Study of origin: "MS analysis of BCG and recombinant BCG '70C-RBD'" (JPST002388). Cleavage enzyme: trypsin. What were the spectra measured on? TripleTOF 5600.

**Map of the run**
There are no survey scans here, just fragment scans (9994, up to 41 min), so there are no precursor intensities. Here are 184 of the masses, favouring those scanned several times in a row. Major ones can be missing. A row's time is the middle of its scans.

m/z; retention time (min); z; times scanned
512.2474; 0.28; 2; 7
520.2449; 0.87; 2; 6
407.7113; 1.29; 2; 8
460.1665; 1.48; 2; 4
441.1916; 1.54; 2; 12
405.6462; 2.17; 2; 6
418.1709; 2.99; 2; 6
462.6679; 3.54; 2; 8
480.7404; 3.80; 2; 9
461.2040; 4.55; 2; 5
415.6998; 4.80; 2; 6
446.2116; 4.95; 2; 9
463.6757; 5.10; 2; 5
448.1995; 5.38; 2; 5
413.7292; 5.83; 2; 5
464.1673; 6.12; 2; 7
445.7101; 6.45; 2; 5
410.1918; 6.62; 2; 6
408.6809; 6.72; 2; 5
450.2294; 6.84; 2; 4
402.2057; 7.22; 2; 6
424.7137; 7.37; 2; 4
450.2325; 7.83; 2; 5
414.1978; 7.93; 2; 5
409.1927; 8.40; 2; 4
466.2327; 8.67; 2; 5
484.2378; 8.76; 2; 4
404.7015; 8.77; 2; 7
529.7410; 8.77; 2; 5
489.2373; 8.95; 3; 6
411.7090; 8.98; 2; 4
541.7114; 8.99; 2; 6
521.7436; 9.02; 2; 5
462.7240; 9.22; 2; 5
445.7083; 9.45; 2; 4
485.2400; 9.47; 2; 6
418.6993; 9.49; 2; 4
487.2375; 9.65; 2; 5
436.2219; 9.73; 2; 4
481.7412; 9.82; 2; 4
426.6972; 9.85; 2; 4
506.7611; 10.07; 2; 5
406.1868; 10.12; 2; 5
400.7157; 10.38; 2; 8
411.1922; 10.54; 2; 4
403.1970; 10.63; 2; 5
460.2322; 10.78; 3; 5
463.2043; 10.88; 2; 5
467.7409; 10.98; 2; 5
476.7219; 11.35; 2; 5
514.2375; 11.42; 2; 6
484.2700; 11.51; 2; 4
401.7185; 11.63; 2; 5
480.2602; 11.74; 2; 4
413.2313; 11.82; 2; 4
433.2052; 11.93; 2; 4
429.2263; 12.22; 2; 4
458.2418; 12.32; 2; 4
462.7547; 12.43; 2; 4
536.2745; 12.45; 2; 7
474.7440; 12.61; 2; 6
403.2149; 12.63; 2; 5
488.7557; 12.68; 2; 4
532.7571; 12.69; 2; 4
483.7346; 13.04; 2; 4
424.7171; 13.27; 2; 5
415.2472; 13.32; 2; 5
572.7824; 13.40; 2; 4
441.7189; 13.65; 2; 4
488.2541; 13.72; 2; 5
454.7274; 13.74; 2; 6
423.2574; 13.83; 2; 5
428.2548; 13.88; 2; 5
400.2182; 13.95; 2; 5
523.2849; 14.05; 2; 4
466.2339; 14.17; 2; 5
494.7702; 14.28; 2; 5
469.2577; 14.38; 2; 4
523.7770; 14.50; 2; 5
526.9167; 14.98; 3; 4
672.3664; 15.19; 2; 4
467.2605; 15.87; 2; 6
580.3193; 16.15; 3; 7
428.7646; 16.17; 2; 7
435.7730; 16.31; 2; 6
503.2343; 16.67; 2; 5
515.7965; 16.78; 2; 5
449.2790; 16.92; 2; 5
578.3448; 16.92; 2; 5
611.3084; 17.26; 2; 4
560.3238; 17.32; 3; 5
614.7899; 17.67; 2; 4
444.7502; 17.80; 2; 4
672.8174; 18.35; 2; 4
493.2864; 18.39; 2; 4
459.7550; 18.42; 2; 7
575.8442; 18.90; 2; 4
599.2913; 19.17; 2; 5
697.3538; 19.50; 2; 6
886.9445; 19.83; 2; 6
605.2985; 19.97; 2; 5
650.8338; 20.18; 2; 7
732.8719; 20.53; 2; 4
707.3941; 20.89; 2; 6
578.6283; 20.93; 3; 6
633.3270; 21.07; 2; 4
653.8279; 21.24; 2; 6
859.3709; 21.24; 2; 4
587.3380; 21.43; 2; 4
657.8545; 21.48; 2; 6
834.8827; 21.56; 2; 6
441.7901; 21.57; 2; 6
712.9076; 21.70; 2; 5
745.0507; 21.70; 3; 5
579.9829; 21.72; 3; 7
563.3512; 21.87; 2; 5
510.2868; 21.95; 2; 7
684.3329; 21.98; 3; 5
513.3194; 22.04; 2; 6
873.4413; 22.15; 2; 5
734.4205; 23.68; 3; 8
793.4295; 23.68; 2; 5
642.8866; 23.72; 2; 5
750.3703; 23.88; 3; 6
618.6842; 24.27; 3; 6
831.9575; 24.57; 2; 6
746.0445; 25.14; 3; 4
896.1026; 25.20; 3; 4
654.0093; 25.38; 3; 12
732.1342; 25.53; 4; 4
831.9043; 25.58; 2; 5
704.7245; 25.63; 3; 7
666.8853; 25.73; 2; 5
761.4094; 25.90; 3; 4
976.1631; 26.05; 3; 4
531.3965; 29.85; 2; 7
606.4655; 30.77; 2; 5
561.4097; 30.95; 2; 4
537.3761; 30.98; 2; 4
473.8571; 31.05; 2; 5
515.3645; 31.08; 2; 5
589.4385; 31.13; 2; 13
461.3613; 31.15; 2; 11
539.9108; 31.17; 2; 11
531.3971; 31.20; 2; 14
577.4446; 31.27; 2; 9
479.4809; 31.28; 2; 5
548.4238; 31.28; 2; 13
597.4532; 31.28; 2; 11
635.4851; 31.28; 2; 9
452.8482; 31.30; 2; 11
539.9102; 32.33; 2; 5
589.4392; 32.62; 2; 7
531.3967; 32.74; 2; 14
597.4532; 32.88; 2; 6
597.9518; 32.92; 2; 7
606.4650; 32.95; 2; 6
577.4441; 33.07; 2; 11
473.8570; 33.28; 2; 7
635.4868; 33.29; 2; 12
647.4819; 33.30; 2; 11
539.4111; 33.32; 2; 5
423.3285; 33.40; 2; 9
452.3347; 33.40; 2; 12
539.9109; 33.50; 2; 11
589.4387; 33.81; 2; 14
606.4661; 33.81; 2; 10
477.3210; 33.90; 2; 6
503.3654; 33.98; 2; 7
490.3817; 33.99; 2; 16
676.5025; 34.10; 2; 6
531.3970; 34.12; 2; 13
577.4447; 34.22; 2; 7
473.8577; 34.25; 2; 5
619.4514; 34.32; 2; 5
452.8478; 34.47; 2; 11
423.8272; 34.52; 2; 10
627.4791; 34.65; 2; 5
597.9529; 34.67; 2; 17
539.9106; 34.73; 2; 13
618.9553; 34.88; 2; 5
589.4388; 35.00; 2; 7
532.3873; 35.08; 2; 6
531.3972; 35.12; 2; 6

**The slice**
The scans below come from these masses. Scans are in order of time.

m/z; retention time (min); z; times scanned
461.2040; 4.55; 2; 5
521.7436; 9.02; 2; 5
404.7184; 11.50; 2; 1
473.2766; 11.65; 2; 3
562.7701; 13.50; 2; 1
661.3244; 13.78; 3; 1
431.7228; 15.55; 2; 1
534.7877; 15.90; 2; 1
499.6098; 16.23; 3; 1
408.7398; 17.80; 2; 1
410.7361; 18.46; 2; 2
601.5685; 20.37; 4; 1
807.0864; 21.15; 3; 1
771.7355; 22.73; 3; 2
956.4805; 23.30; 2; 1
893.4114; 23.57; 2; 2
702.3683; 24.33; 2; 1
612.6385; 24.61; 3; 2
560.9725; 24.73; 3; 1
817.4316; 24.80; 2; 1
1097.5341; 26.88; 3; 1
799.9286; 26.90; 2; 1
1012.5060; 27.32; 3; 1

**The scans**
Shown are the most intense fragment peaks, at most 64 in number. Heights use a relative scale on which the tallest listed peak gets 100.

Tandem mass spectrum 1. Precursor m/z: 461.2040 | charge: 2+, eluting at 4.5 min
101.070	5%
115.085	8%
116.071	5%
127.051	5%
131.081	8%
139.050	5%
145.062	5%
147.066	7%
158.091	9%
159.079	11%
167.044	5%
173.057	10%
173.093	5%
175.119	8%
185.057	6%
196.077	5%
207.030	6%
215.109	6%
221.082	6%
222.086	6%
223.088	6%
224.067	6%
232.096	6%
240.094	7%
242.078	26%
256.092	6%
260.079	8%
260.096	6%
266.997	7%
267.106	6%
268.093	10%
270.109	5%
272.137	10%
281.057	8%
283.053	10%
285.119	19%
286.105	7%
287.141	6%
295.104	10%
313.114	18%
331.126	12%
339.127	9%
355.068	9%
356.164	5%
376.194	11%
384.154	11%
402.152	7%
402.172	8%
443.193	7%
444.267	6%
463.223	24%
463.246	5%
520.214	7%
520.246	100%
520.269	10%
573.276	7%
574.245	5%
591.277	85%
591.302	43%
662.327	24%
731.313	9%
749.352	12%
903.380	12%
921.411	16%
Candidate sequences:
#1 GDSAAGSSGGR (almost certain, 99%)
Fragment matches:
101.070	5% "?"
115.085	8% "?"
116.071	5% "?"
127.051	5% "?"
131.081	8% "int SA-CO"
139.050	5% "?"
145.062	5% "a2"
147.066	7% "?"
158.091	9% "y1-NH3"
159.079	11% "int SA"
167.044	5% "?"
173.057	10% "b2"
173.093	5% "?"
175.119	8% "y1"
185.057	6% "?"
196.077	5% "?"
207.030	6% "?"
215.109	6% "y2-NH3"
221.082	6% "?"
222.086	6% "?"
223.088	6% "?"
224.067	6% "?"
232.096	6% "a3"
240.094	7% "?"
242.078	26% "b3-H2O"
256.092	6% "?"
260.079	8% "?"
260.096	6% "b3"
266.997	7% "?"
267.106	6% "?"
268.093	10% "?"
270.109	5% "?"
272.137	10% "y3-NH3"
281.057	8% "?"
283.053	10% "?"
285.119	19% "?"
286.105	7% "?"
287.141	6% "y7-H2O++"
295.104	10% "?"
313.114	18% "b4-H2O"
331.126	12% "b4"
339.127	9% "?"
355.068	9% "?"
356.164	5% "?"
376.194	11% "y4"
384.154	11% "b5-H2O"
402.152	7% "?"
402.172	8% "b5"
443.193	7% "?"
444.267	6% "?"
463.223	24% "y5"
463.246	5% "?"
520.214	7% "?"
520.246	100% "y6"
520.269	10% "?"
573.276	7% "y7-H2O"
574.245	5% "y7-NH3"
591.277	85% "y7"
591.302	43% "?"
662.327	24% "y8"
731.313	9% "?"
749.352	12% "y9"
903.380	12% "?"
921.411	16% "precursor"

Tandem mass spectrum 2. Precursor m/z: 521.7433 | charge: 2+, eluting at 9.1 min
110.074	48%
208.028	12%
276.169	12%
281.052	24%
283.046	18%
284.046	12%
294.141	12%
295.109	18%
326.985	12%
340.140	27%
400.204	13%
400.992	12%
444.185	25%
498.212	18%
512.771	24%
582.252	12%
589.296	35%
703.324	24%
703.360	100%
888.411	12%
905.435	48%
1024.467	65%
Candidate sequences:
#1 (ac)-M(ox)HAM(ox)TIHK (about even, 55%)
Fragment matches:
110.074	48% "H immonium"
208.028	12% "?"
276.169	12% "?"
281.052	24% "?"
283.046	18% "?"
284.046	12% "?"
294.141	12% "?"
295.109	18% "?"
326.985	12% "?"
340.140	27% "?"
400.204	13% "?"
400.992	12% "?"
444.185	25% "?"
498.212	18% "?"
512.771	24% "?"
582.252	12% "?"
589.296	35% "?"
703.324	24% "?"
703.360	100% "?"
888.411	12% "?"
905.435	48% "?"
1024.467	65% "?"

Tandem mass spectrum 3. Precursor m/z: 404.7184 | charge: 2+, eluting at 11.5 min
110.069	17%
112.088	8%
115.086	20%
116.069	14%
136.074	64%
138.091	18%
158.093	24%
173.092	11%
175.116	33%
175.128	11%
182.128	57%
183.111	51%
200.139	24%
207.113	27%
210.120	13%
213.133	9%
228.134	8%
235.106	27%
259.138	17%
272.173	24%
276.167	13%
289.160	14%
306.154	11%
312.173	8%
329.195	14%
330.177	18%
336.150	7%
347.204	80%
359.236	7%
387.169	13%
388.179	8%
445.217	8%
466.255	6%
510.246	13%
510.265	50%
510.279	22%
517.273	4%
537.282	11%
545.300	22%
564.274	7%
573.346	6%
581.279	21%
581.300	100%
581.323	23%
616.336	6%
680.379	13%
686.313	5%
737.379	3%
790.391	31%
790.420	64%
Candidate sequences:
#1 QVAYATR (almost certain, 99%)
Fragment matches:
110.069	17% "?"
112.088	8% "R-NH3 immonium"
115.086	20% "?"
116.069	14% "?"
136.074	64% "Y immonium"
138.091	18% "?"
158.093	24% "y1-NH3"
173.092	11% "int AT"
175.116	33% "y1"
175.128	11% "?"
182.128	57% "?"
183.111	51% "?"
200.139	24% "a2"
207.113	27% "int AY-CO"
210.120	13% "b2-H2O"
213.133	9% "?"
228.134	8% "b2"
235.106	27% "int AY"
259.138	17% "y2-NH3"
272.173	24% "?"
276.167	13% "y2"
289.160	14% "?"
306.154	11% "?"
312.173	8% "?"
329.195	14% "y3-H2O"
330.177	18% "y3-NH3"
336.150	7% "int YAT"
347.204	80% "y3"
359.236	7% "?"
387.169	13% "?"
388.179	8% "?"
445.217	8% "b4-NH3"
466.255	6% "?"
510.246	13% "?"
510.265	50% "y4"
510.279	22% "?"
517.273	4% "?"
537.282	11% "?"
545.300	22% "?"
564.274	7% "y5-NH3"
573.346	6% "?"
581.279	21% "?"
581.300	100% "y5"
581.323	23% "?"
616.336	6% "?"
680.379	13% "y6"
686.313	5% "?"
737.379	3% "?"
790.391	31% "?"
790.420	64% "?"

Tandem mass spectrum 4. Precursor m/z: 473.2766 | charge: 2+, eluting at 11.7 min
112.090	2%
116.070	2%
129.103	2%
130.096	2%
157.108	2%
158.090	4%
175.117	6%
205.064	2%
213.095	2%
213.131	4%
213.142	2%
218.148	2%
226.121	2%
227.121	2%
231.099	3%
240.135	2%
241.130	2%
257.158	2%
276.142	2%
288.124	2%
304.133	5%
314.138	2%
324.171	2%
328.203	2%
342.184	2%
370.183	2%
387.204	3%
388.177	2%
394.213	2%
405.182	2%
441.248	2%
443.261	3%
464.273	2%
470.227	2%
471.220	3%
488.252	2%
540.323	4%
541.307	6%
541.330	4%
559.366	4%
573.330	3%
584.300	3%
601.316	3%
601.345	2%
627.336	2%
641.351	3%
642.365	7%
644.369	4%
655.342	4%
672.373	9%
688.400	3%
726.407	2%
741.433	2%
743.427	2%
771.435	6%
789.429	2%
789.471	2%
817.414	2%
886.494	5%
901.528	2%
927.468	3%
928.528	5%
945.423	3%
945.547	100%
Candidate sequences:
#1 RTETIAVR (almost certain, 99%)
Fragment matches:
112.090	2% "R-NH3 immonium"
116.070	2% "?"
129.103	2% "?"
130.096	2% "?"
157.108	2% "y1-H2O"
158.090	4% "y1-NH3"
175.117	6% "y1"
205.064	2% "?"
213.095	2% "?"
213.131	4% "?"
213.142	2% "?"
218.148	2% "?"
226.121	2% "?"
227.121	2% "?"
231.099	3% "?"
240.135	2% "?"
241.130	2% "b2-NH3"
257.158	2% "y2-NH3"
276.142	2% "?"
288.124	2% "?"
304.133	5% "?"
314.138	2% "?"
324.171	2% "?"
328.203	2% "y3-NH3"
342.184	2% "?"
370.183	2% "b3-NH3"
387.204	3% "b3"
388.177	2% "?"
394.213	2% "?"
405.182	2% "?"
441.248	2% "?"
443.261	3% "?"
464.273	2% "precursor-H2O++"
470.227	2% "b4-H2O"
471.220	3% "b4-NH3"
488.252	2% "b4"
540.323	4% "?"
541.307	6% "?"
541.330	4% "y5-H2O"
559.366	4% "y5"
573.330	3% "a5"
584.300	3% "b5-NH3"
601.316	3% "b5"
601.345	2% "?"
627.336	2% "?"
641.351	3% "?"
642.365	7% "?"
644.369	4% "a6"
655.342	4% "b6-NH3"
672.373	9% "b6"
688.400	3% "y6"
726.407	2% "?"
741.433	2% "?"
743.427	2% "?"
771.435	6% "b7"
789.429	2% "y7"
789.471	2% "?"
817.414	2% "?"
886.494	5% "?"
901.528	2% "?"
927.468	3% "?"
928.528	5% "?"
945.423	3% "?"
945.547	100% "precursor"

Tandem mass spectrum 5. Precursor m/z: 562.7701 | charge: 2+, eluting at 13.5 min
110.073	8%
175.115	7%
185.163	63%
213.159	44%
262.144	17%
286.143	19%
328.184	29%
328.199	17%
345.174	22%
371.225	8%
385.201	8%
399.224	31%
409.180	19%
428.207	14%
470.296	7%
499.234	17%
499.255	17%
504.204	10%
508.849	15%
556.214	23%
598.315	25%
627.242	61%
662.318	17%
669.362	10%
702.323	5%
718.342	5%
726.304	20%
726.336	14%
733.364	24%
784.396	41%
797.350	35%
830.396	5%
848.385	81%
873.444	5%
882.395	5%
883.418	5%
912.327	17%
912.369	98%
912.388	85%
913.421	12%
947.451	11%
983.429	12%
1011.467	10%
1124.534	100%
Candidate sequences:
#1 LVDAVAM(ox)M(ox)DK (almost certain, 99%)
Fragment matches:
110.073	8% "?"
175.115	7% "?"
185.163	63% "a2"
213.159	44% "b2"
262.144	17% "y2"
286.143	19% "int VDA"
328.184	29% "b3"
328.199	17% "?"
345.174	22% "y3-CH4SO"
371.225	8% "a4"
385.201	8% "?"
399.224	31% "b4"
409.180	19% "y3"
428.207	14% "?"
470.296	7% "?"
499.234	17% "?"
499.255	17% "?"
504.204	10% "?"
508.849	15% "?"
556.214	23% "y4"
598.315	25% "?"
627.242	61% "y5"
662.318	17% "y6-CH4SO"
669.362	10% "?"
702.323	5% "?"
718.342	5% "?"
726.304	20% "y6"
726.336	14% "?"
733.364	24% "y7-CH4SO"
784.396	41% "?"
797.350	35% "y7"
830.396	5% "?"
848.385	81% "y8-CH4SO"
873.444	5% "?"
882.395	5% "?"
883.418	5% "?"
912.327	17% "?"
912.369	98% "?"
912.388	85% "y8"
913.421	12% "?"
947.451	11% "y9-CH4SO"
983.429	12% "?"
1011.467	10% "y9"
1124.534	100% "precursor"

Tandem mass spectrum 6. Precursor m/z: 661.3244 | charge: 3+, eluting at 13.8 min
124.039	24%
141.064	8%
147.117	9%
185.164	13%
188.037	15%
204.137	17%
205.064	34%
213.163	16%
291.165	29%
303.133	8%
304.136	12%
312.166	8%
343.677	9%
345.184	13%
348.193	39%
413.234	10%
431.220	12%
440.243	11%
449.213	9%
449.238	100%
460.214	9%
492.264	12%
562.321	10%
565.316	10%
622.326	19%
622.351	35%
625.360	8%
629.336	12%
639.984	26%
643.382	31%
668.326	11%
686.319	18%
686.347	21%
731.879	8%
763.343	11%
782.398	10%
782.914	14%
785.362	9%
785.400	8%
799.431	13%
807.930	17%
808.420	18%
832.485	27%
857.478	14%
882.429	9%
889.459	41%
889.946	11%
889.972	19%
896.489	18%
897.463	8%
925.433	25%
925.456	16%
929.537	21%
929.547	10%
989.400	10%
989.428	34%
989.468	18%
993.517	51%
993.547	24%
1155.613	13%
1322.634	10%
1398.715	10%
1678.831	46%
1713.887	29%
Candidate sequences:
#1 GM(ox)VDTSRPEPPIGHAM(ox)VR (almost certain, 99%)
Fragment matches:
124.039	24% "?"
141.064	8% "b2-CH4SO"
147.117	9% "?"
185.164	13% "?"
188.037	15% "?"
204.137	17% "?"
205.064	34% "b2"
213.163	16% "?"
291.165	29% "?"
303.133	8% "?"
304.136	12% "b3"
312.166	8% "?"
343.677	9% "y6++"
345.184	13% "?"
348.193	39% "?"
413.234	10% "?"
431.220	12% "?"
440.243	11% "y8-NH3++"
449.213	9% "?"
449.238	100% "?"
460.214	9% "int DTSR"
492.264	12% "y4"
562.321	10% "?"
565.316	10% "y5-CH4SO"
622.326	19% "?"
622.351	35% "y6-CH4SO"
625.360	8% "?"
629.336	12% "y5"
639.984	26% "?"
643.382	31% "?"
668.326	11% "b13-H2O++"
686.319	18% "?"
686.347	21% "y6"
731.879	8% "y13++"
763.343	11% "b7"
782.398	10% "y14++"
782.914	14% "?"
785.362	9% "?"
785.400	8% "?"
799.431	13% "y7"
807.930	17% "?"
808.420	18% "?"
832.485	27% "y8-CH4SO"
857.478	14% "?"
882.429	9% "?"
889.459	41% "y16++"
889.946	11% "?"
889.972	19% "y16++ isotope"
896.489	18% "y8"
897.463	8% "?"
925.433	25% "b9-CH4SO"
925.456	16% "?"
929.537	21% "y9-CH4SO"
929.547	10% "?"
989.400	10% "?"
989.428	34% "b9"
989.468	18% "?"
993.517	51% "y9"
993.547	24% "?"
1155.613	13% "?"
1322.634	10% "?"
1398.715	10% "?"
1678.831	46% "y15"
1713.887	29% "?"

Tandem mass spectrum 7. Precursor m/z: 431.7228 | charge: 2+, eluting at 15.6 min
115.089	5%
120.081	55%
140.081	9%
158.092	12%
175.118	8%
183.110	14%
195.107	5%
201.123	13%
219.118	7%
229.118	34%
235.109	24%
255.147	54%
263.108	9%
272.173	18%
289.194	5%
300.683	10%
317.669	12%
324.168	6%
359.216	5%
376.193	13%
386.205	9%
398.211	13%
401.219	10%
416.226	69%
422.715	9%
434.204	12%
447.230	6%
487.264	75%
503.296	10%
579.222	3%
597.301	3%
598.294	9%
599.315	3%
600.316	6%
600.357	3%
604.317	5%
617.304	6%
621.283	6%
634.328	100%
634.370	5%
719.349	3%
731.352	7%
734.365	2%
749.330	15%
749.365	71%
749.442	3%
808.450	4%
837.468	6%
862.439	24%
Candidate sequences:
#1 IDFAGSPR (almost certain, 99%)
Fragment matches:
115.089	5% "?"
120.081	55% "F immonium"
140.081	9% "?"
158.092	12% "y1-NH3"
175.118	8% "y1"
183.110	14% "?"
195.107	5% "?"
201.123	13% "a2"
219.118	7% "int FA"
229.118	34% "b2"
235.109	24% "int DF-CO"
255.147	54% "y2-NH3"
263.108	9% "int DF"
272.173	18% "y2"
289.194	5% "?"
300.683	10% "?"
317.669	12% "y6++"
324.168	6% "?"
359.216	5% "y3"
376.193	13% "b3"
386.205	9% "?"
398.211	13% "y4-H2O"
401.219	10% "?"
416.226	69% "y4"
422.715	9% "precursor-H2O++"
434.204	12% "?"
447.230	6% "b4"
487.264	75% "y5"
503.296	10% "?"
579.222	3% "?"
597.301	3% "?"
598.294	9% "?"
599.315	3% "?"
600.316	6% "?"
600.357	3% "?"
604.317	5% "?"
617.304	6% "y6-NH3"
621.283	6% "?"
634.328	100% "y6"
634.370	5% "?"
719.349	3% "?"
731.352	7% "y7-H2O"
734.365	2% "?"
749.330	15% "?"
749.365	71% "y7"
749.442	3% "?"
808.450	4% "?"
837.468	6% "?"
862.439	24% "precursor"

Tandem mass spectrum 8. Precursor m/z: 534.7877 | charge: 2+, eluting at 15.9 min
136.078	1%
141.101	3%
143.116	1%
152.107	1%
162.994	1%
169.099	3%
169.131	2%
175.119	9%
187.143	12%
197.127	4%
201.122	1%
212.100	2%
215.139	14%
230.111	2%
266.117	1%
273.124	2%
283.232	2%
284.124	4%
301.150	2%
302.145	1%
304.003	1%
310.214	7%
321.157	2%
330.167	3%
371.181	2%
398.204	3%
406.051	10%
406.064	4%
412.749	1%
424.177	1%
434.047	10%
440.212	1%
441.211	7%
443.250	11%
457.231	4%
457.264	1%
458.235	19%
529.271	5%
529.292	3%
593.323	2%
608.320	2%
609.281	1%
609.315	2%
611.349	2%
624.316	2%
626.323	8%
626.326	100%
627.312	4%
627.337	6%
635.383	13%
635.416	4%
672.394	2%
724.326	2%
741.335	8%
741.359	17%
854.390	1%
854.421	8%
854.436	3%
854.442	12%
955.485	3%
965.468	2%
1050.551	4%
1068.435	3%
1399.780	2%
Candidate sequences:
#1 LTIDPAPADR (almost certain, 99%)
Fragment matches:
136.078	1% "?"
141.101	3% "int PA-CO"
143.116	1% "?"
152.107	1% "?"
162.994	1% "?"
169.099	3% "int PA"
169.131	2% "?"
175.119	9% "y1"
187.143	12% "a2"
197.127	4% "b2-H2O"
201.122	1% "?"
212.100	2% "?"
215.139	14% "b2"
230.111	2% "?"
266.117	1% "?"
273.124	2% "?"
283.232	2% "?"
284.124	4% "int DPA"
301.150	2% "?"
302.145	1% "?"
304.003	1% "?"
310.214	7% "b3-H2O"
321.157	2% "?"
330.167	3% "int TID"
371.181	2% "y7++"
398.204	3% "?"
406.051	10% "?"
406.064	4% "?"
412.749	1% "?"
424.177	1% "?"
434.047	10% "?"
440.212	1% "?"
441.211	7% "y4-NH3"
443.250	11% "b4"
457.231	4% "?"
457.264	1% "?"
458.235	19% "y4"
529.271	5% "y5"
529.292	3% "?"
593.323	2% "?"
608.320	2% "y6-H2O"
609.281	1% "?"
609.315	2% "?"
611.349	2% "?"
624.316	2% "?"
626.323	8% "?"
626.326	100% "y6"
627.312	4% "?"
627.337	6% "y6 isotope"
635.383	13% "?"
635.416	4% "?"
672.394	2% "?"
724.326	2% "y7-NH3"
741.335	8% "?"
741.359	17% "y7"
854.390	1% "?"
854.421	8% "?"
854.436	3% "y8"
854.442	12% "?"
955.485	3% "y9"
965.468	2% "?"
1050.551	4% "?"
1068.435	3% "?"
1399.780	2% "?"

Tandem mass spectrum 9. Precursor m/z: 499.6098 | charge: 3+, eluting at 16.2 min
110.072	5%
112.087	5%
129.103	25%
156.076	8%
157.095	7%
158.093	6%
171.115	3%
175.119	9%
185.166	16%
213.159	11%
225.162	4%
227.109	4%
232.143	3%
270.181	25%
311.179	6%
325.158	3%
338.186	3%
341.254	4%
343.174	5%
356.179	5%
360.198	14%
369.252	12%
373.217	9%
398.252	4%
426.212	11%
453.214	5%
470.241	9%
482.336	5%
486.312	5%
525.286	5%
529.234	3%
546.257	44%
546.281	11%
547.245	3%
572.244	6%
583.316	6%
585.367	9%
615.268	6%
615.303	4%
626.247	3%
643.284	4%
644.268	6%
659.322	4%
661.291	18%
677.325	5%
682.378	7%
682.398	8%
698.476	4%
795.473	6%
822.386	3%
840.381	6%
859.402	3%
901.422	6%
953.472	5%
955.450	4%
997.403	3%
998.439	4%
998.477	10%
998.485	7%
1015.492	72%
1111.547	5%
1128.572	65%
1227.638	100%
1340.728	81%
Candidate sequences:
#1 GVIVIPTRDGEQGR (almost certain, 99%)
Fragment matches:
110.072	5% "?"
112.087	5% "R-NH3 immonium"
129.103	25% "a2"
156.076	8% "?"
157.095	7% "b2"
158.093	6% "y1-NH3"
171.115	3% "?"
175.119	9% "y1"
185.166	16% "int VI-CO"
213.159	11% "int VI"
225.162	4% "?"
227.109	4% "?"
232.143	3% "y2"
270.181	25% "b3"
311.179	6% "?"
325.158	3% "?"
338.186	3% "?"
341.254	4% "a4"
343.174	5% "y3-NH3"
356.179	5% "?"
360.198	14% "y3"
369.252	12% "b4"
373.217	9% "?"
398.252	4% "?"
426.212	11% "?"
453.214	5% "?"
470.241	9% "int PTRD"
482.336	5% "b5"
486.312	5% "?"
525.286	5% "?"
529.234	3% "y5-NH3"
546.257	44% "y5"
546.281	11% "?"
547.245	3% "?"
572.244	6% "?"
583.316	6% "?"
585.367	9% "?"
615.268	6% "?"
615.303	4% "?"
626.247	3% "?"
643.284	4% "y6-H2O"
644.268	6% "y6-NH3"
659.322	4% "?"
661.291	18% "y6"
677.325	5% "?"
682.378	7% "?"
682.398	8% "?"
698.476	4% "?"
795.473	6% "?"
822.386	3% "?"
840.381	6% "?"
859.402	3% "?"
901.422	6% "y8-NH3"
953.472	5% "?"
955.450	4% "?"
997.403	3% "?"
998.439	4% "?"
998.477	10% "y9-NH3"
998.485	7% "?"
1015.492	72% "y9"
1111.547	5% "y10-NH3"
1128.572	65% "y10"
1227.638	100% "y11"
1340.728	81% "y12"

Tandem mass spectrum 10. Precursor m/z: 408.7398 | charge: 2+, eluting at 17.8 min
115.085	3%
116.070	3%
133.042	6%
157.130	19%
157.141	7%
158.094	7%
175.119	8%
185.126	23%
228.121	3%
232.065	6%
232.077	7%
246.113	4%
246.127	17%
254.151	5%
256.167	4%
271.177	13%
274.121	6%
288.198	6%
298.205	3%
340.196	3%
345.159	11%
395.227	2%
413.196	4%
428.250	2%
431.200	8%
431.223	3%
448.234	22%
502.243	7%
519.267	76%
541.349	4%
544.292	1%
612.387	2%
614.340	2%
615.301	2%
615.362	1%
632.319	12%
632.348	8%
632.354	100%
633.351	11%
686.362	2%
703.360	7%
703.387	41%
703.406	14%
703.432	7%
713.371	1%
Candidate sequences:
#1 LAIAC(cam)LR (almost certain, 99%)
Fragment matches:
115.085	3% "?"
116.070	3% "?"
133.042	6% "C(cam) immonium"
157.130	19% "a2"
157.141	7% "?"
158.094	7% "y1-NH3"
175.119	8% "y1"
185.126	23% "b2"
228.121	3% "?"
232.065	6% "?"
232.077	7% "int AC(cam)"
246.113	4% "?"
246.127	17% "int C(cam)L-CO"
254.151	5% "?"
256.167	4% "int AIA"
271.177	13% "y2-NH3"
274.121	6% "int C(cam)L"
288.198	6% "y2"
298.205	3% "b3"
340.196	3% "?"
345.159	11% "int IAC(cam)"
395.227	2% "?"
413.196	4% "?"
428.250	2% "?"
431.200	8% "y3-NH3"
431.223	3% "?"
448.234	22% "y3"
502.243	7% "y4-NH3"
519.267	76% "y4"
541.349	4% "?"
544.292	1% "?"
612.387	2% "?"
614.340	2% "?"
615.301	2% "y5-NH3"
615.362	1% "?"
632.319	12% "?"
632.348	8% "?"
632.354	100% "y5"
633.351	11% "y5 isotope"
686.362	2% "y6-NH3"
703.360	7% "?"
703.387	41% "y6"
703.406	14% "?"
703.432	7% "?"
713.371	1% "?"

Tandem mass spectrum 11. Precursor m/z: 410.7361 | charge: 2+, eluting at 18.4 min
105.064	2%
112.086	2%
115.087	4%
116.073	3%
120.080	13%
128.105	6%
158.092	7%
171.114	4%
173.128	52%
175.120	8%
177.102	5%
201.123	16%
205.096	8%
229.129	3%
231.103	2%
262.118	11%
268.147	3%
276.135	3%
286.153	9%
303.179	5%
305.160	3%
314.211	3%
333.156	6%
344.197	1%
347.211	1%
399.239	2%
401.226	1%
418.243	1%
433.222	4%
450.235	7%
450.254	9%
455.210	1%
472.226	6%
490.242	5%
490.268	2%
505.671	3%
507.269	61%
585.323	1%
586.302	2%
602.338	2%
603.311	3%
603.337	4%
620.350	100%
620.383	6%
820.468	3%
Candidate sequences:
#1 SIIGFGAR (almost certain, 99%)
Fragment matches:
105.064	2% "?"
112.086	2% "R-NH3 immonium"
115.087	4% "?"
116.073	3% "?"
120.080	13% "F immonium"
128.105	6% "?"
158.092	7% "y1-NH3"
171.114	4% "int IG"
173.128	52% "a2"
175.120	8% "y1"
177.102	5% "int GF-CO"
201.123	16% "b2"
205.096	8% "int GF"
229.129	3% "y2-NH3"
231.103	2% "?"
262.118	11% "int GFG"
268.147	3% "?"
276.135	3% "int FGA"
286.153	9% "y3-NH3"
303.179	5% "y3"
305.160	3% "?"
314.211	3% "b3"
333.156	6% "int GFGA"
344.197	1% "?"
347.211	1% "?"
399.239	2% "?"
401.226	1% "?"
418.243	1% "?"
433.222	4% "y4-NH3"
450.235	7% "?"
450.254	9% "y4"
455.210	1% "?"
472.226	6% "?"
490.242	5% "y5-NH3"
490.268	2% "?"
505.671	3% "?"
507.269	61% "y5"
585.323	1% "?"
586.302	2% "?"
602.338	2% "?"
603.311	3% "?"
603.337	4% "y6-NH3"
620.350	100% "y6"
620.383	6% "?"
820.468	3% "precursor"

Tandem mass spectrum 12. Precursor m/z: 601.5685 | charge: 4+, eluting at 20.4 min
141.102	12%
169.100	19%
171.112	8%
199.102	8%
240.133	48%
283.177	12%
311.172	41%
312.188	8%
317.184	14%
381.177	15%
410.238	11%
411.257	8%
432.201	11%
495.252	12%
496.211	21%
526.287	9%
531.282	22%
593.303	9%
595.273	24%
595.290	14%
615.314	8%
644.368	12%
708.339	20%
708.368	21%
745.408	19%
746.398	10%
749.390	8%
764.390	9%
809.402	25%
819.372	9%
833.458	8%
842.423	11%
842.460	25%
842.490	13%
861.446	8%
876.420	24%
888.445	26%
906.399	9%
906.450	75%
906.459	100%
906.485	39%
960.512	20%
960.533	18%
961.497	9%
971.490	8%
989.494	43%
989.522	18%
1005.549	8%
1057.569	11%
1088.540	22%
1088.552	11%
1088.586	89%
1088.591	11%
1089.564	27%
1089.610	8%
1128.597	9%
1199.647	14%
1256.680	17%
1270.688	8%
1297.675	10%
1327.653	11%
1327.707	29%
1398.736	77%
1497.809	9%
Candidate sequences:
#1 AGPPTVHSEIVPAAAVPTLVDM(ox)SK (almost certain, 99%)
Fragment matches:
141.102	12% "int PA-CO"
169.100	19% "int PA"
171.112	8% "int AV"
199.102	8% "?"
240.133	48% "int PAA"
283.177	12% "?"
311.172	41% "int PAAA"
312.188	8% "int PTL"
317.184	14% "y3-CH4SO"
381.177	15% "y3"
410.238	11% "int PAAAV"
411.257	8% "int VPTL"
432.201	11% "?"
495.252	12% "b10++"
496.211	21% "y4"
526.287	9% "int PTLVD"
531.282	22% "y5-CH4SO"
593.303	9% "b12++"
595.273	24% "y5"
595.290	14% "?"
615.314	8% "?"
644.368	12% "y6-CH4SO"
708.339	20% "?"
708.368	21% "y6"
745.408	19% "y7-CH4SO"
746.398	10% "?"
749.390	8% "b16++"
764.390	9% "?"
809.402	25% "y7"
819.372	9% "?"
833.458	8% "?"
842.423	11% "?"
842.460	25% "y8-CH4SO"
842.490	13% "?"
861.446	8% "?"
876.420	24% "b9"
888.445	26% "y8-H2O"
906.399	9% "?"
906.450	75% "?"
906.459	100% "y8"
906.485	39% "?"
960.512	20% "?"
960.533	18% "?"
961.497	9% "a10"
971.490	8% "b10-H2O"
989.494	43% "b10"
989.522	18% "?"
1005.549	8% "y9"
1057.569	11% "y21-CH4SO++"
1088.540	22% "?"
1088.552	11% "?"
1088.586	89% "b11"
1088.591	11% "?"
1089.564	27% "y21++"
1089.610	8% "?"
1128.597	9% "?"
1199.647	14% "?"
1256.680	17% "b13"
1270.688	8% "?"
1297.675	10% "y13-H2O"
1327.653	11% "?"
1327.707	29% "b14"
1398.736	77% "b15"
1497.809	9% "b16"

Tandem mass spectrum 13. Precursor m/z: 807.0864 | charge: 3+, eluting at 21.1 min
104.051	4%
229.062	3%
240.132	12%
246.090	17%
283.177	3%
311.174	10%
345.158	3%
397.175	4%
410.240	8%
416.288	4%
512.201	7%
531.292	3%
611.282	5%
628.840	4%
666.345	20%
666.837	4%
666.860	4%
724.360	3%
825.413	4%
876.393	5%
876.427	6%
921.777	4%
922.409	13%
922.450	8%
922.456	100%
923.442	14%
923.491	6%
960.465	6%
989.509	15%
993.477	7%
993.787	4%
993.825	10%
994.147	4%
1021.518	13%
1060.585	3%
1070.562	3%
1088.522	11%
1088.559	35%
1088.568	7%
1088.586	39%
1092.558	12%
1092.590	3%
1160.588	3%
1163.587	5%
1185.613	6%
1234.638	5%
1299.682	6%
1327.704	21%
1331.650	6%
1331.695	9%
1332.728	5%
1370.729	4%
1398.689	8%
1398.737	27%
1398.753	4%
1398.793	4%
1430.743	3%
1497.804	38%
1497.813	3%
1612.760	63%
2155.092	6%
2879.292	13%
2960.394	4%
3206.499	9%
Compared with scan 12, the neutral mass is about 15.99 Da heavier. The peaks in common include scan 12's b9, b10, b11, b14, b15 and b16. Moved by the same mass: scan 12's y3 to 397.18, y4 to 512.20, y6 to 724.36, y7 to 825.41, y8 to 922.46.
Candidate sequences:
#1 AGPPTVHSEIVPAAAVPTLVDM(diox)SK (highly likely, 90%)
Fragment matches:
104.051	4% "M immonium"
229.062	3% "?"
240.132	12% "int PAA"
246.090	17% "?"
283.177	3% "?"
311.174	10% "int PAAA"
345.158	3% "?"
397.175	4% "y3"
410.240	8% "int PAAAV"
416.288	4% "?"
512.201	7% "y4"
531.292	3% "?"
611.282	5% "y5"
628.840	4% "b13++"
666.345	20% "y13++"
666.837	4% "y13++ isotope"
666.860	4% "?"
724.360	3% "y6"
825.413	4% "y7"
876.393	5% "?"
876.427	6% "b9"
921.777	4% "?"
922.409	13% "?"
922.450	8% "?"
922.456	100% "y8"
923.442	14% "?"
923.491	6% "?"
960.465	6% "?"
989.509	15% "b10"
993.477	7% "?"
993.787	4% "?"
993.825	10% "?"
994.147	4% "?"
1021.518	13% "y9"
1060.585	3% "a11"
1070.562	3% "b11-H2O"
1088.522	11% "?"
1088.559	35% "?"
1088.568	7% "b11"
1088.586	39% "?"
1092.558	12% "y10"
1092.590	3% "?"
1160.588	3% "?"
1163.587	5% "y11"
1185.613	6% "b12"
1234.638	5% "y12"
1299.682	6% "?"
1327.704	21% "b14"
1331.650	6% "?"
1331.695	9% "y13"
1332.728	5% "?"
1370.729	4% "a15"
1398.689	8% "?"
1398.737	27% "b15"
1398.753	4% "?"
1398.793	4% "?"
1430.743	3% "y14"
1497.804	38% "b16"
1497.813	3% "?"
1612.760	63% "?"
2155.092	6% "?"
2879.292	13% "?"
2960.394	4% "?"
3206.499	9% "?"

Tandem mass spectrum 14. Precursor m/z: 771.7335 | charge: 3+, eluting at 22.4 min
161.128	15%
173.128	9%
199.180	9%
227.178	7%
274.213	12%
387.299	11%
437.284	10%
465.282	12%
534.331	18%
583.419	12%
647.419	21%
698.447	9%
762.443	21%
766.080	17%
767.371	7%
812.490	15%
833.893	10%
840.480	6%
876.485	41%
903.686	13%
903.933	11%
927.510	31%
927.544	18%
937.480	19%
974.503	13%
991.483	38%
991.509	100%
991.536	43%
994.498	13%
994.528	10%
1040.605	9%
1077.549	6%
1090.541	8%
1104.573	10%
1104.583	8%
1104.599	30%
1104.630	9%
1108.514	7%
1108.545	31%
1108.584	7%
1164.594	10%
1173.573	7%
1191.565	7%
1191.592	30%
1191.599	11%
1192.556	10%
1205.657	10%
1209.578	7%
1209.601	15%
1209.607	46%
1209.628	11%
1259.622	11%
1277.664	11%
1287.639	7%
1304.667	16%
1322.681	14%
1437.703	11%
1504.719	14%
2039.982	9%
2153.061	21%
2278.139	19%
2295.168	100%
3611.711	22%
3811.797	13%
Candidate sequences: unassigned

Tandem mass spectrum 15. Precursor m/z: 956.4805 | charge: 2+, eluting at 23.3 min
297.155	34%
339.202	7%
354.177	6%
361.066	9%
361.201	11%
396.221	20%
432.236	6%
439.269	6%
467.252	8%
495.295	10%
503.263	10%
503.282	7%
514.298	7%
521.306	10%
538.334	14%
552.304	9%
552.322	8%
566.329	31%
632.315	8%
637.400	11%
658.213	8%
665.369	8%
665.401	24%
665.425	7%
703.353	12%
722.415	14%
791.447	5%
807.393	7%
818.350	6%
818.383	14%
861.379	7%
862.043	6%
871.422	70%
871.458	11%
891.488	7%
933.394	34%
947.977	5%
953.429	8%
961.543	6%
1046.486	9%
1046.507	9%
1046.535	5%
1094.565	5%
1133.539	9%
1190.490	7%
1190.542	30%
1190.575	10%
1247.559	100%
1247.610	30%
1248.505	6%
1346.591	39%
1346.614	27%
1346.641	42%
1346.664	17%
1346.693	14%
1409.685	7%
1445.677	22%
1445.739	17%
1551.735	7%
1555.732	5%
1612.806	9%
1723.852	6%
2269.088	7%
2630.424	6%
Candidate sequences:
#1 GLPAQVVGGSIDDAEAAWR (almost certain, 99%)
Fragment matches:
297.155	34% "int PAQ"
339.202	7% "b4"
354.177	6% "?"
361.066	9% "?"
361.201	11% "y2"
396.221	20% "int PAQV"
432.236	6% "y3"
439.269	6% "a5"
467.252	8% "b5"
495.295	10% "int PAQVV"
503.263	10% "?"
503.282	7% "y4"
514.298	7% "?"
521.306	10% "?"
538.334	14% "a6"
552.304	9% "?"
552.322	8% "?"
566.329	31% "b6"
632.315	8% "y5"
637.400	11% "a7"
658.213	8% "?"
665.369	8% "?"
665.401	24% "b7"
665.425	7% "?"
703.353	12% "y6"
722.415	14% "b8"
791.447	5% "?"
807.393	7% "?"
818.350	6% "?"
818.383	14% "y7"
861.379	7% "?"
862.043	6% "?"
871.422	70% "y17++"
871.458	11% "?"
891.488	7% "?"
933.394	34% "y8"
947.977	5% "precursor-NH3++"
953.429	8% "?"
961.543	6% "b11-H2O"
1046.486	9% "y9"
1046.507	9% "?"
1046.535	5% "?"
1094.565	5% "b12"
1133.539	9% "y10"
1190.490	7% "?"
1190.542	30% "y11"
1190.575	10% "?"
1247.559	100% "y12"
1247.610	30% "?"
1248.505	6% "?"
1346.591	39% "?"
1346.614	27% "?"
1346.641	42% "y13"
1346.664	17% "?"
1346.693	14% "?"
1409.685	7% "b15"
1445.677	22% "y14"
1445.739	17% "?"
1551.735	7% "b17"
1555.732	5% "y15-H2O"
1612.806	9% "?"
1723.852	6% "y17-H2O"
2269.088	7% "?"
2630.424	6% "?"

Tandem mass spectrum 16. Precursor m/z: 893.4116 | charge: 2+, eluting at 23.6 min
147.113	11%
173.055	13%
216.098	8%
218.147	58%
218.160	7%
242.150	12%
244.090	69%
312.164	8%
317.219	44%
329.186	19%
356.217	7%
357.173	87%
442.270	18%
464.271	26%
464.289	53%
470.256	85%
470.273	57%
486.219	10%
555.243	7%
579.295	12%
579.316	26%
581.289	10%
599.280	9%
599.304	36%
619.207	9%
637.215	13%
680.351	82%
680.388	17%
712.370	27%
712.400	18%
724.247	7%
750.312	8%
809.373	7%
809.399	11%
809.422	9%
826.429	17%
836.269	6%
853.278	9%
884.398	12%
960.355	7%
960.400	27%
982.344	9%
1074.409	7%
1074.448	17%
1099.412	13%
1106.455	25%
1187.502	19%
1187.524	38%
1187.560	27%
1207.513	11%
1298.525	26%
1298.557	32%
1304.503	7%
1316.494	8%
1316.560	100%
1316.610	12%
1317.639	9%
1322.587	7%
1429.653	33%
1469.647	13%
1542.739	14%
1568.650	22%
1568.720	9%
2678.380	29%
Candidate sequences:
#1 DGALIELNC(triox)ETDFVAK (highly likely, 90%)
Fragment matches:
147.113	11% "y1"
173.055	13% "b2"
216.098	8% "a3"
218.147	58% "y2"
218.160	7% "?"
242.150	12% "int GAL"
244.090	69% "b3"
312.164	8% "?"
317.219	44% "y3"
329.186	19% "a4"
356.217	7% "int LIE"
357.173	87% "b4"
442.270	18% "a5"
464.271	26% "?"
464.289	53% "y4"
470.256	85% "b5"
470.273	57% "?"
486.219	10% "?"
555.243	7% "?"
579.295	12% "?"
579.316	26% "y5"
581.289	10% "b6-H2O"
599.280	9% "?"
599.304	36% "b6"
619.207	9% "?"
637.215	13% "?"
680.351	82% "y6"
680.388	17% "?"
712.370	27% "?"
712.400	18% "b7"
724.247	7% "?"
750.312	8% "?"
809.373	7% "?"
809.399	11% "y7"
809.422	9% "?"
826.429	17% "b8"
836.269	6% "?"
853.278	9% "?"
884.398	12% "precursor-H2O++"
960.355	7% "?"
960.400	27% "y8"
982.344	9% "?"
1074.409	7% "?"
1074.448	17% "y9"
1099.412	13% "?"
1106.455	25% "b10"
1187.502	19% "?"
1187.524	38% "y10"
1187.560	27% "?"
1207.513	11% "b11"
1298.525	26% "?"
1298.557	32% "y11-H2O"
1304.503	7% "b12-H2O"
1316.494	8% "?"
1316.560	100% "y11"
1316.610	12% "?"
1317.639	9% "?"
1322.587	7% "?"
1429.653	33% "y12"
1469.647	13% "b13"
1542.739	14% "y13"
1568.650	22% "b14"
1568.720	9% "?"
2678.380	29% "?"

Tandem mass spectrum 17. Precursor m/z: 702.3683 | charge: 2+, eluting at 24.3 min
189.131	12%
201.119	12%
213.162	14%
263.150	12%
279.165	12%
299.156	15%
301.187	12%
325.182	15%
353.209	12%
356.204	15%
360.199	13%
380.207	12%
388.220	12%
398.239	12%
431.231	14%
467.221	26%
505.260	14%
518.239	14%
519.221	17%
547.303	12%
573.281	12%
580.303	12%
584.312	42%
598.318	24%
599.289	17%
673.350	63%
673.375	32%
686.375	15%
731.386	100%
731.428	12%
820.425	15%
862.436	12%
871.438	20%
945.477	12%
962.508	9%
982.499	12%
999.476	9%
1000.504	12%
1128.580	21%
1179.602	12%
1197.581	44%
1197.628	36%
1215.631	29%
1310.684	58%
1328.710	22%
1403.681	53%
Candidate sequences:
#1 IVGQWFPATGASIG (almost certain, 99%)
Fragment matches:
189.131	12% "?"
201.119	12% "int SI"
213.162	14% "b2"
263.150	12% "?"
279.165	12% "?"
299.156	15% "?"
301.187	12% "?"
325.182	15% "?"
353.209	12% "?"
356.204	15% "?"
360.199	13% "?"
380.207	12% "?"
388.220	12% "?"
398.239	12% "b4"
431.231	14% "?"
467.221	26% "?"
505.260	14% "y6"
518.239	14% "?"
519.221	17% "?"
547.303	12% "?"
573.281	12% "?"
580.303	12% "?"
584.312	42% "b5"
598.318	24% "?"
599.289	17% "?"
673.350	63% "y8"
673.375	32% "?"
686.375	15% "?"
731.386	100% "b6"
731.428	12% "?"
820.425	15% "y9"
862.436	12% "?"
871.438	20% "?"
945.477	12% "?"
962.508	9% "?"
982.499	12% "b9-H2O"
999.476	9% "?"
1000.504	12% "b9"
1128.580	21% "b11"
1179.602	12% "?"
1197.581	44% "?"
1197.628	36% "b12-H2O"
1215.631	29% "b12"
1310.684	58% "b13-H2O"
1328.710	22% "b13"
1403.681	53% "?"

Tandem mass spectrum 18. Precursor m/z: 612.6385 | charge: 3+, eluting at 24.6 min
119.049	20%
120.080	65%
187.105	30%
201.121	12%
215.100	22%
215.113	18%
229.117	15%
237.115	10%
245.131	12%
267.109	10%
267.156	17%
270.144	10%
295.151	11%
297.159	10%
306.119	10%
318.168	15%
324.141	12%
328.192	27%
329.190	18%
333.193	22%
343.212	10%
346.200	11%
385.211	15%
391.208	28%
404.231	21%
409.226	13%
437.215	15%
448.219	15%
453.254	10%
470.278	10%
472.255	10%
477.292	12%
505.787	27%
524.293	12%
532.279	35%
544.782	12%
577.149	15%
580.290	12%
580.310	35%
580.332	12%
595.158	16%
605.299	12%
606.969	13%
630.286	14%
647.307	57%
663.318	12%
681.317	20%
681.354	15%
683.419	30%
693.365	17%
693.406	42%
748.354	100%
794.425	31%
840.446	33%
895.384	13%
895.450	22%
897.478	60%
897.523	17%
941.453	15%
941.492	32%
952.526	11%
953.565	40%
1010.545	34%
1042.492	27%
Candidate sequences:
#1 EHGLPFLFFTDQATGR (almost certain, 99%)
Fragment matches:
119.049	20% "?"
120.080	65% "F immonium"
187.105	30% "?"
201.121	12% "?"
215.100	22% "?"
215.113	18% "y2-NH3"
229.117	15% "?"
237.115	10% "?"
245.131	12% "int PF"
267.109	10% "b2"
267.156	17% "?"
270.144	10% "?"
295.151	11% "?"
297.159	10% "?"
306.119	10% "b3-H2O"
318.168	15% "?"
324.141	12% "b3"
328.192	27% "?"
329.190	18% "?"
333.193	22% "y3"
343.212	10% "?"
346.200	11% "?"
385.211	15% "?"
391.208	28% "?"
404.231	21% "y4"
409.226	13% "a4"
437.215	15% "b4"
448.219	15% "y8++"
453.254	10% "?"
470.278	10% "?"
472.255	10% "?"
477.292	12% "?"
505.787	27% "?"
524.293	12% "?"
532.279	35% "y5"
544.782	12% "b9++"
577.149	15% "?"
580.290	12% "?"
580.310	35% "?"
580.332	12% "?"
595.158	16% "?"
605.299	12% "?"
606.969	13% "precursor-NH3+++"
630.286	14% "y6-NH3"
647.307	57% "y6"
663.318	12% "b6-H2O"
681.317	20% "b6"
681.354	15% "?"
683.419	30% "?"
693.365	17% "?"
693.406	42% "?"
748.354	100% "y7"
794.425	31% "b7"
840.446	33% "?"
895.384	13% "?"
895.450	22% "y8"
897.478	60% "?"
897.523	17% "?"
941.453	15% "?"
941.492	32% "b8"
952.526	11% "?"
953.565	40% "?"
1010.545	34% "?"
1042.492	27% "y9"

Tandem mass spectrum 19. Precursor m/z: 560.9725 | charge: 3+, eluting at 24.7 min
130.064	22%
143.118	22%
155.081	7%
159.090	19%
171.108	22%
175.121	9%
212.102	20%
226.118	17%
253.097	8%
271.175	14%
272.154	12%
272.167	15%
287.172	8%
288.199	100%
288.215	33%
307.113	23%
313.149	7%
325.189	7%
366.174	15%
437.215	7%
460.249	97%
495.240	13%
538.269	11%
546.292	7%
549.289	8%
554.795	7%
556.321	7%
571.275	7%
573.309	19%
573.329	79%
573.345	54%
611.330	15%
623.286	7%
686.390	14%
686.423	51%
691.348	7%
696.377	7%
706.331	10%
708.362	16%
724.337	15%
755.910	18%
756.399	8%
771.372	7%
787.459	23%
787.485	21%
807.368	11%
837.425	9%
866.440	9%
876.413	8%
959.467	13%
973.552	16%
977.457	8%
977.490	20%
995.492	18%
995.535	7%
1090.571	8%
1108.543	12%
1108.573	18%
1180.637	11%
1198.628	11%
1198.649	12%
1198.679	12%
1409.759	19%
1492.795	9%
Candidate sequences:
#1 AVTPNPGAWTLIGDLR (almost certain, 99%)
Fragment matches:
130.064	22% "?"
143.118	22% "a2"
155.081	7% "int PG"
159.090	19% "W immonium"
171.108	22% "b2"
175.121	9% "y1"
212.102	20% "int PN"
226.118	17% "int PGA"
253.097	8% "?"
271.175	14% "y2-NH3"
272.154	12% "b3"
272.167	15% "?"
287.172	8% "y5++"
288.199	100% "y2"
288.215	33% "?"
307.113	23% "?"
313.149	7% "int TPN"
325.189	7% "?"
366.174	15% "int PNPG"
437.215	7% "int PNPGA"
460.249	97% "y4"
495.240	13% "?"
538.269	11% "?"
546.292	7% "?"
549.289	8% "?"
554.795	7% "?"
556.321	7% "y5-NH3"
571.275	7% "?"
573.309	19% "?"
573.329	79% "y5"
573.345	54% "?"
611.330	15% "?"
623.286	7% "int PNPGAW"
686.390	14% "?"
686.423	51% "y6"
691.348	7% "b8-NH3"
696.377	7% "y13-H2O++"
706.331	10% "?"
708.362	16% "b8"
724.337	15% "?"
755.910	18% "y14++"
756.399	8% "y14++ isotope"
771.372	7% "?"
787.459	23% "y7"
787.485	21% "?"
807.368	11% "?"
837.425	9% "?"
866.440	9% "?"
876.413	8% "b9-H2O"
959.467	13% "?"
973.552	16% "y8"
977.457	8% "?"
977.490	20% "b10-H2O"
995.492	18% "b10"
995.535	7% "?"
1090.571	8% "b11-H2O"
1108.543	12% "?"
1108.573	18% "b11"
1180.637	11% "y11-H2O"
1198.628	11% "?"
1198.649	12% "y11"
1198.679	12% "?"
1409.759	19% "y13"
1492.795	9% "y14-H2O"

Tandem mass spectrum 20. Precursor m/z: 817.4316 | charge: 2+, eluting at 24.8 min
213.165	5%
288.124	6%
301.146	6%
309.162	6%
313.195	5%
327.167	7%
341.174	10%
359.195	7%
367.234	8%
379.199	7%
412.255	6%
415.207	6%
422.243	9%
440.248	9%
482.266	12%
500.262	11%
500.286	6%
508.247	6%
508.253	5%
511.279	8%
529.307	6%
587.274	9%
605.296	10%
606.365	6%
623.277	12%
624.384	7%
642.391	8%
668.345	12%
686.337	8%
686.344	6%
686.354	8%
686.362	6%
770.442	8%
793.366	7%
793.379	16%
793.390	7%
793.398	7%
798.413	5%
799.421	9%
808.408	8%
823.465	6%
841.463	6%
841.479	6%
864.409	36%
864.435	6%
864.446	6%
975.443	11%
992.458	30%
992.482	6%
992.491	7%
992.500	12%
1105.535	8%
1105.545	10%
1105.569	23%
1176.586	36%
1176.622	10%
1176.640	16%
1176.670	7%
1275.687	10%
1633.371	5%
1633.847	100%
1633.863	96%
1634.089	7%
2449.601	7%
Candidate sequences:
#1 ASLSVALQAGLDEFGR (almost certain, 99%)
Fragment matches:
213.165	5% "?"
288.124	6% "?"
301.146	6% "?"
309.162	6% "?"
313.195	5% "?"
327.167	7% "?"
341.174	10% "b4-H2O"
359.195	7% "b4"
367.234	8% "?"
379.199	7% "y3"
412.255	6% "int VALQ"
415.207	6% "?"
422.243	9% "?"
440.248	9% "b5-H2O"
482.266	12% "?"
500.262	11% "?"
500.286	6% "?"
508.247	6% "?"
508.253	5% "y4"
511.279	8% "b6-H2O"
529.307	6% "b6"
587.274	9% "?"
605.296	10% "?"
606.365	6% "?"
623.277	12% "y5"
624.384	7% "b7-H2O"
642.391	8% "b7"
668.345	12% "?"
686.337	8% "?"
686.344	6% "?"
686.354	8% "?"
686.362	6% "?"
770.442	8% "b8"
793.366	7% "?"
793.379	16% "y7"
793.390	7% "?"
793.398	7% "?"
798.413	5% "?"
799.421	9% "?"
808.408	8% "precursor-H2O++"
823.465	6% "b9-H2O"
841.463	6% "?"
841.479	6% "b9"
864.409	36% "y8"
864.435	6% "?"
864.446	6% "?"
975.443	11% "y9-NH3"
992.458	30% "?"
992.482	6% "y9"
992.491	7% "?"
992.500	12% "?"
1105.535	8% "?"
1105.545	10% "?"
1105.569	23% "y10"
1176.586	36% "y11"
1176.622	10% "?"
1176.640	16% "?"
1176.670	7% "?"
1275.687	10% "y12"
1633.371	5% "?"
1633.847	100% "?"
1633.863	96% "precursor"
1634.089	7% "?"
2449.601	7% "?"

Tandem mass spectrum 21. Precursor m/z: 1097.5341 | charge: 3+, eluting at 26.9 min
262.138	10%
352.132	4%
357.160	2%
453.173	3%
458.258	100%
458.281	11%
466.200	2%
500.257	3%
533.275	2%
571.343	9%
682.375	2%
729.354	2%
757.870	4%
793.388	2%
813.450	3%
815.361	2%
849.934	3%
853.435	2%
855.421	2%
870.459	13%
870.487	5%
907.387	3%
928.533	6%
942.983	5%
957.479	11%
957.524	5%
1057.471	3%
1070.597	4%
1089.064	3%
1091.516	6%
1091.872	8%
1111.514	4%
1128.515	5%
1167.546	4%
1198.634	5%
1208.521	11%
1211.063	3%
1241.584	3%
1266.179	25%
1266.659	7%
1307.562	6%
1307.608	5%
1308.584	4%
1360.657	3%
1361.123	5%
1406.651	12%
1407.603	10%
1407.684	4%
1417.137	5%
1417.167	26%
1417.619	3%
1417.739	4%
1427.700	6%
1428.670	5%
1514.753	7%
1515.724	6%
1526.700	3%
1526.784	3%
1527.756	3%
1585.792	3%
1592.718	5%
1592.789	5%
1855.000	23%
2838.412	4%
Candidate sequences:
#1 GFM(ox)TPDEISDVVVWLAGDGSGALSGNQIPVDK (almost certain, 99%)
Fragment matches:
262.138	10% "y2"
352.132	4% "b3"
357.160	2% "?"
453.173	3% "b4"
458.258	100% "y4"
458.281	11% "?"
466.200	2% "?"
500.257	3% "?"
533.275	2% "?"
571.343	9% "y5"
682.375	2% "y6-NH3"
729.354	2% "y15++"
757.870	4% "y16++"
793.388	2% "y17++"
813.450	3% "y7"
815.361	2% "?"
849.934	3% "y18++"
853.435	2% "y8-NH3"
855.421	2% "?"
870.459	13% "y8"
870.487	5% "?"
907.387	3% "b8"
928.533	6% "?"
942.983	5% "y19++"
957.479	11% "y9"
957.524	5% "?"
1057.471	3% "?"
1070.597	4% "y10"
1089.064	3% "?"
1091.516	6% "precursor-H2O+++"
1091.872	8% "precursor-NH3+++"
1111.514	4% "?"
1128.515	5% "?"
1167.546	4% "?"
1198.634	5% "y12"
1208.521	11% "b11"
1211.063	3% "?"
1241.584	3% "?"
1266.179	25% "?"
1266.659	7% "?"
1307.562	6% "b12"
1307.608	5% "?"
1308.584	4% "b12 isotope"
1360.657	3% "?"
1361.123	5% "?"
1406.651	12% "b13"
1407.603	10% "?"
1407.684	4% "?"
1417.137	5% "?"
1417.167	26% "?"
1417.619	3% "?"
1417.739	4% "?"
1427.700	6% "?"
1428.670	5% "?"
1514.753	7% "y16"
1515.724	6% "?"
1526.700	3% "?"
1526.784	3% "?"
1527.756	3% "?"
1585.792	3% "y17"
1592.718	5% "b14"
1592.789	5% "?"
1855.000	23% "?"
2838.412	4% "y28"

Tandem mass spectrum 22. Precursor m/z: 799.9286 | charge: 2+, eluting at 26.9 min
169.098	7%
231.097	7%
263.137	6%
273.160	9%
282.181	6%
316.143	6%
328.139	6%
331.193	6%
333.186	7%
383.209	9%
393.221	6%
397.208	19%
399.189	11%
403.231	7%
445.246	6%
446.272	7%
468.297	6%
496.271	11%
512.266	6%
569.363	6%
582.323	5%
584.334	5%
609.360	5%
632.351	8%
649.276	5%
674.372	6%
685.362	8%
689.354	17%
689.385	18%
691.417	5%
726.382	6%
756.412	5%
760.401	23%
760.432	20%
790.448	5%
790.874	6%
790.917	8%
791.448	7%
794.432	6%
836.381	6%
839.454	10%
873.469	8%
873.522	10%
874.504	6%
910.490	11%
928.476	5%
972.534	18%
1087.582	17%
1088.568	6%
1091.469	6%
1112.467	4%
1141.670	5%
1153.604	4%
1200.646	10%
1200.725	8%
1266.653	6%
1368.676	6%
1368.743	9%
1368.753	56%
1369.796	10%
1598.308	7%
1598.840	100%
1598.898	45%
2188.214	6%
Candidate sequences:
#1 TEPALDVLAGWLASR (almost certain, 99%)
Fragment matches:
169.098	7% "?"
231.097	7% "b2"
263.137	6% "?"
273.160	9% "?"
282.181	6% "int PAL"
316.143	6% "?"
328.139	6% "b3"
331.193	6% "?"
333.186	7% "y3"
383.209	9% "?"
393.221	6% "?"
397.208	19% "int PALD"
399.189	11% "b4"
403.231	7% "?"
445.246	6% "?"
446.272	7% "y4"
468.297	6% "?"
496.271	11% "int PALDV"
512.266	6% "b5"
569.363	6% "?"
582.323	5% "?"
584.334	5% "?"
609.360	5% "int PALDVL"
632.351	8% "y5"
649.276	5% "?"
674.372	6% "?"
685.362	8% "?"
689.354	17% "?"
689.385	18% "y6"
691.417	5% "?"
726.382	6% "b7"
756.412	5% "?"
760.401	23% "y7"
760.432	20% "?"
790.448	5% "?"
790.874	6% "?"
790.917	8% "precursor-H2O++"
791.448	7% "precursor-NH3++"
794.432	6% "?"
836.381	6% "?"
839.454	10% "b8"
873.469	8% "y8"
873.522	10% "?"
874.504	6% "?"
910.490	11% "b9"
928.476	5% "?"
972.534	18% "y9"
1087.582	17% "y10"
1088.568	6% "y10 isotope"
1091.469	6% "?"
1112.467	4% "?"
1141.670	5% "?"
1153.604	4% "b11"
1200.646	10% "y11"
1200.725	8% "?"
1266.653	6% "b12"
1368.676	6% "?"
1368.743	9% "?"
1368.753	56% "y13"
1369.796	10% "?"
1598.308	7% "?"
1598.840	100% "precursor"
1598.898	45% "?"
2188.214	6% "?"

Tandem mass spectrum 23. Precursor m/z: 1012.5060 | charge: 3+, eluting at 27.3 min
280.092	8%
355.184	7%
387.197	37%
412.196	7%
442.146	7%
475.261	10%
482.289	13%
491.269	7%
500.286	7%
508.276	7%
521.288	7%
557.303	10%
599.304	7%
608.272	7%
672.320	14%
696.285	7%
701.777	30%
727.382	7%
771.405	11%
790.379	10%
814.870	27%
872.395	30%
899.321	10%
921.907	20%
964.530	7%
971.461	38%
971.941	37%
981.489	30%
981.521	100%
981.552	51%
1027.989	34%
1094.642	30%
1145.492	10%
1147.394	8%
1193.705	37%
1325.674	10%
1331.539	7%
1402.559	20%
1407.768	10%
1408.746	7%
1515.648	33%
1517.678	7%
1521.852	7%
Candidate sequences:
#1 LMAEM(diox)SGM(ox)VFDAALIDVVLPLVDGLPDR (about even, 40%)
#2 LM(diox)AEM(ox)SGMVFDAALIDVVLPLVDGLPDR (less likely, 25%)
#3 LM(diox)AEMSGM(ox)VFDAALIDVVLPLVDGLPDR (less likely, 20%)
The doubt is over which residue is modified.
Fragment matches (best match):
280.092	8% "?"
355.184	7% "?"
387.197	37% "y3"
412.196	7% "?"
442.146	7% "?"
475.261	10% "?"
482.289	13% "y4-H2O"
491.269	7% "y9++"
500.286	7% "y4"
508.276	7% "?"
521.288	7% "?"
557.303	10% "y5"
599.304	7% "?"
608.272	7% "?"
672.320	14% "y6"
696.285	7% "?"
701.777	30% "?"
727.382	7% "?"
771.405	11% "y7"
790.379	10% "?"
814.870	27% "?"
872.395	30% "?"
899.321	10% "b8"
921.907	20% "?"
964.530	7% "y9-NH3"
971.461	38% "?"
971.941	37% "?"
981.489	30% "?"
981.521	100% "?"
981.552	51% "y9"
1027.989	34% "?"
1094.642	30% "y10"
1145.492	10% "b10"
1147.394	8% "?"
1193.705	37% "y11"
1325.674	10% "?"
1331.539	7% "b12"
1402.559	20% "b13"
1407.768	10% "y13"
1408.746	7% "?"
1515.648	33% "b14"
1517.678	7% "?"
1521.852	7% "?"

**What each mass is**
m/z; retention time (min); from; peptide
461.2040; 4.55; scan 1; GDSAAGSSGGR
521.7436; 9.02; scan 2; (ac)-M(ox)HAM(ox)TIHK (uncertain)
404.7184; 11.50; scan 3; QVAYATR
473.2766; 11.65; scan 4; RTETIAVR
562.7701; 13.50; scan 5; LVDAVAM(ox)M(ox)DK
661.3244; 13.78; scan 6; GM(ox)VDTSRPEPPIGHAM(ox)VR
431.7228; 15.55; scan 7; IDFAGSPR
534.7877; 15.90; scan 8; LTIDPAPADR
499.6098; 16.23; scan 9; GVIVIPTRDGEQGR
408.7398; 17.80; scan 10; LAIAC(cam)LR
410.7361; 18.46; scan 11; SIIGFGAR
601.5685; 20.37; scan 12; AGPPTVHSEIVPAAAVPTLVDM(ox)SK
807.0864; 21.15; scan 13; AGPPTVHSEIVPAAAVPTLVDM(diox)SK
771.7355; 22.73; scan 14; no label
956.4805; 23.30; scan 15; GLPAQVVGGSIDDAEAAWR
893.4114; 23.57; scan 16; DGALIELNC(triox)ETDFVAK
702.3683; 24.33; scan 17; IVGQWFPATGASIG
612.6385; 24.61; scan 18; EHGLPFLFFTDQATGR
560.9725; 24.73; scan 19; AVTPNPGAWTLIGDLR
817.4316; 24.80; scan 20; ASLSVALQAGLDEFGR
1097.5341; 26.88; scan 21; GFM(ox)TPDEISDVVVWLAGDGSGALSGNQIPVDK
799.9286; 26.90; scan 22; TEPALDVLAGWLASR
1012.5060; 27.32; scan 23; LMAEM(diox)SGM(ox)VFDAALIDVVLPLVDGLPDR (site uncertain)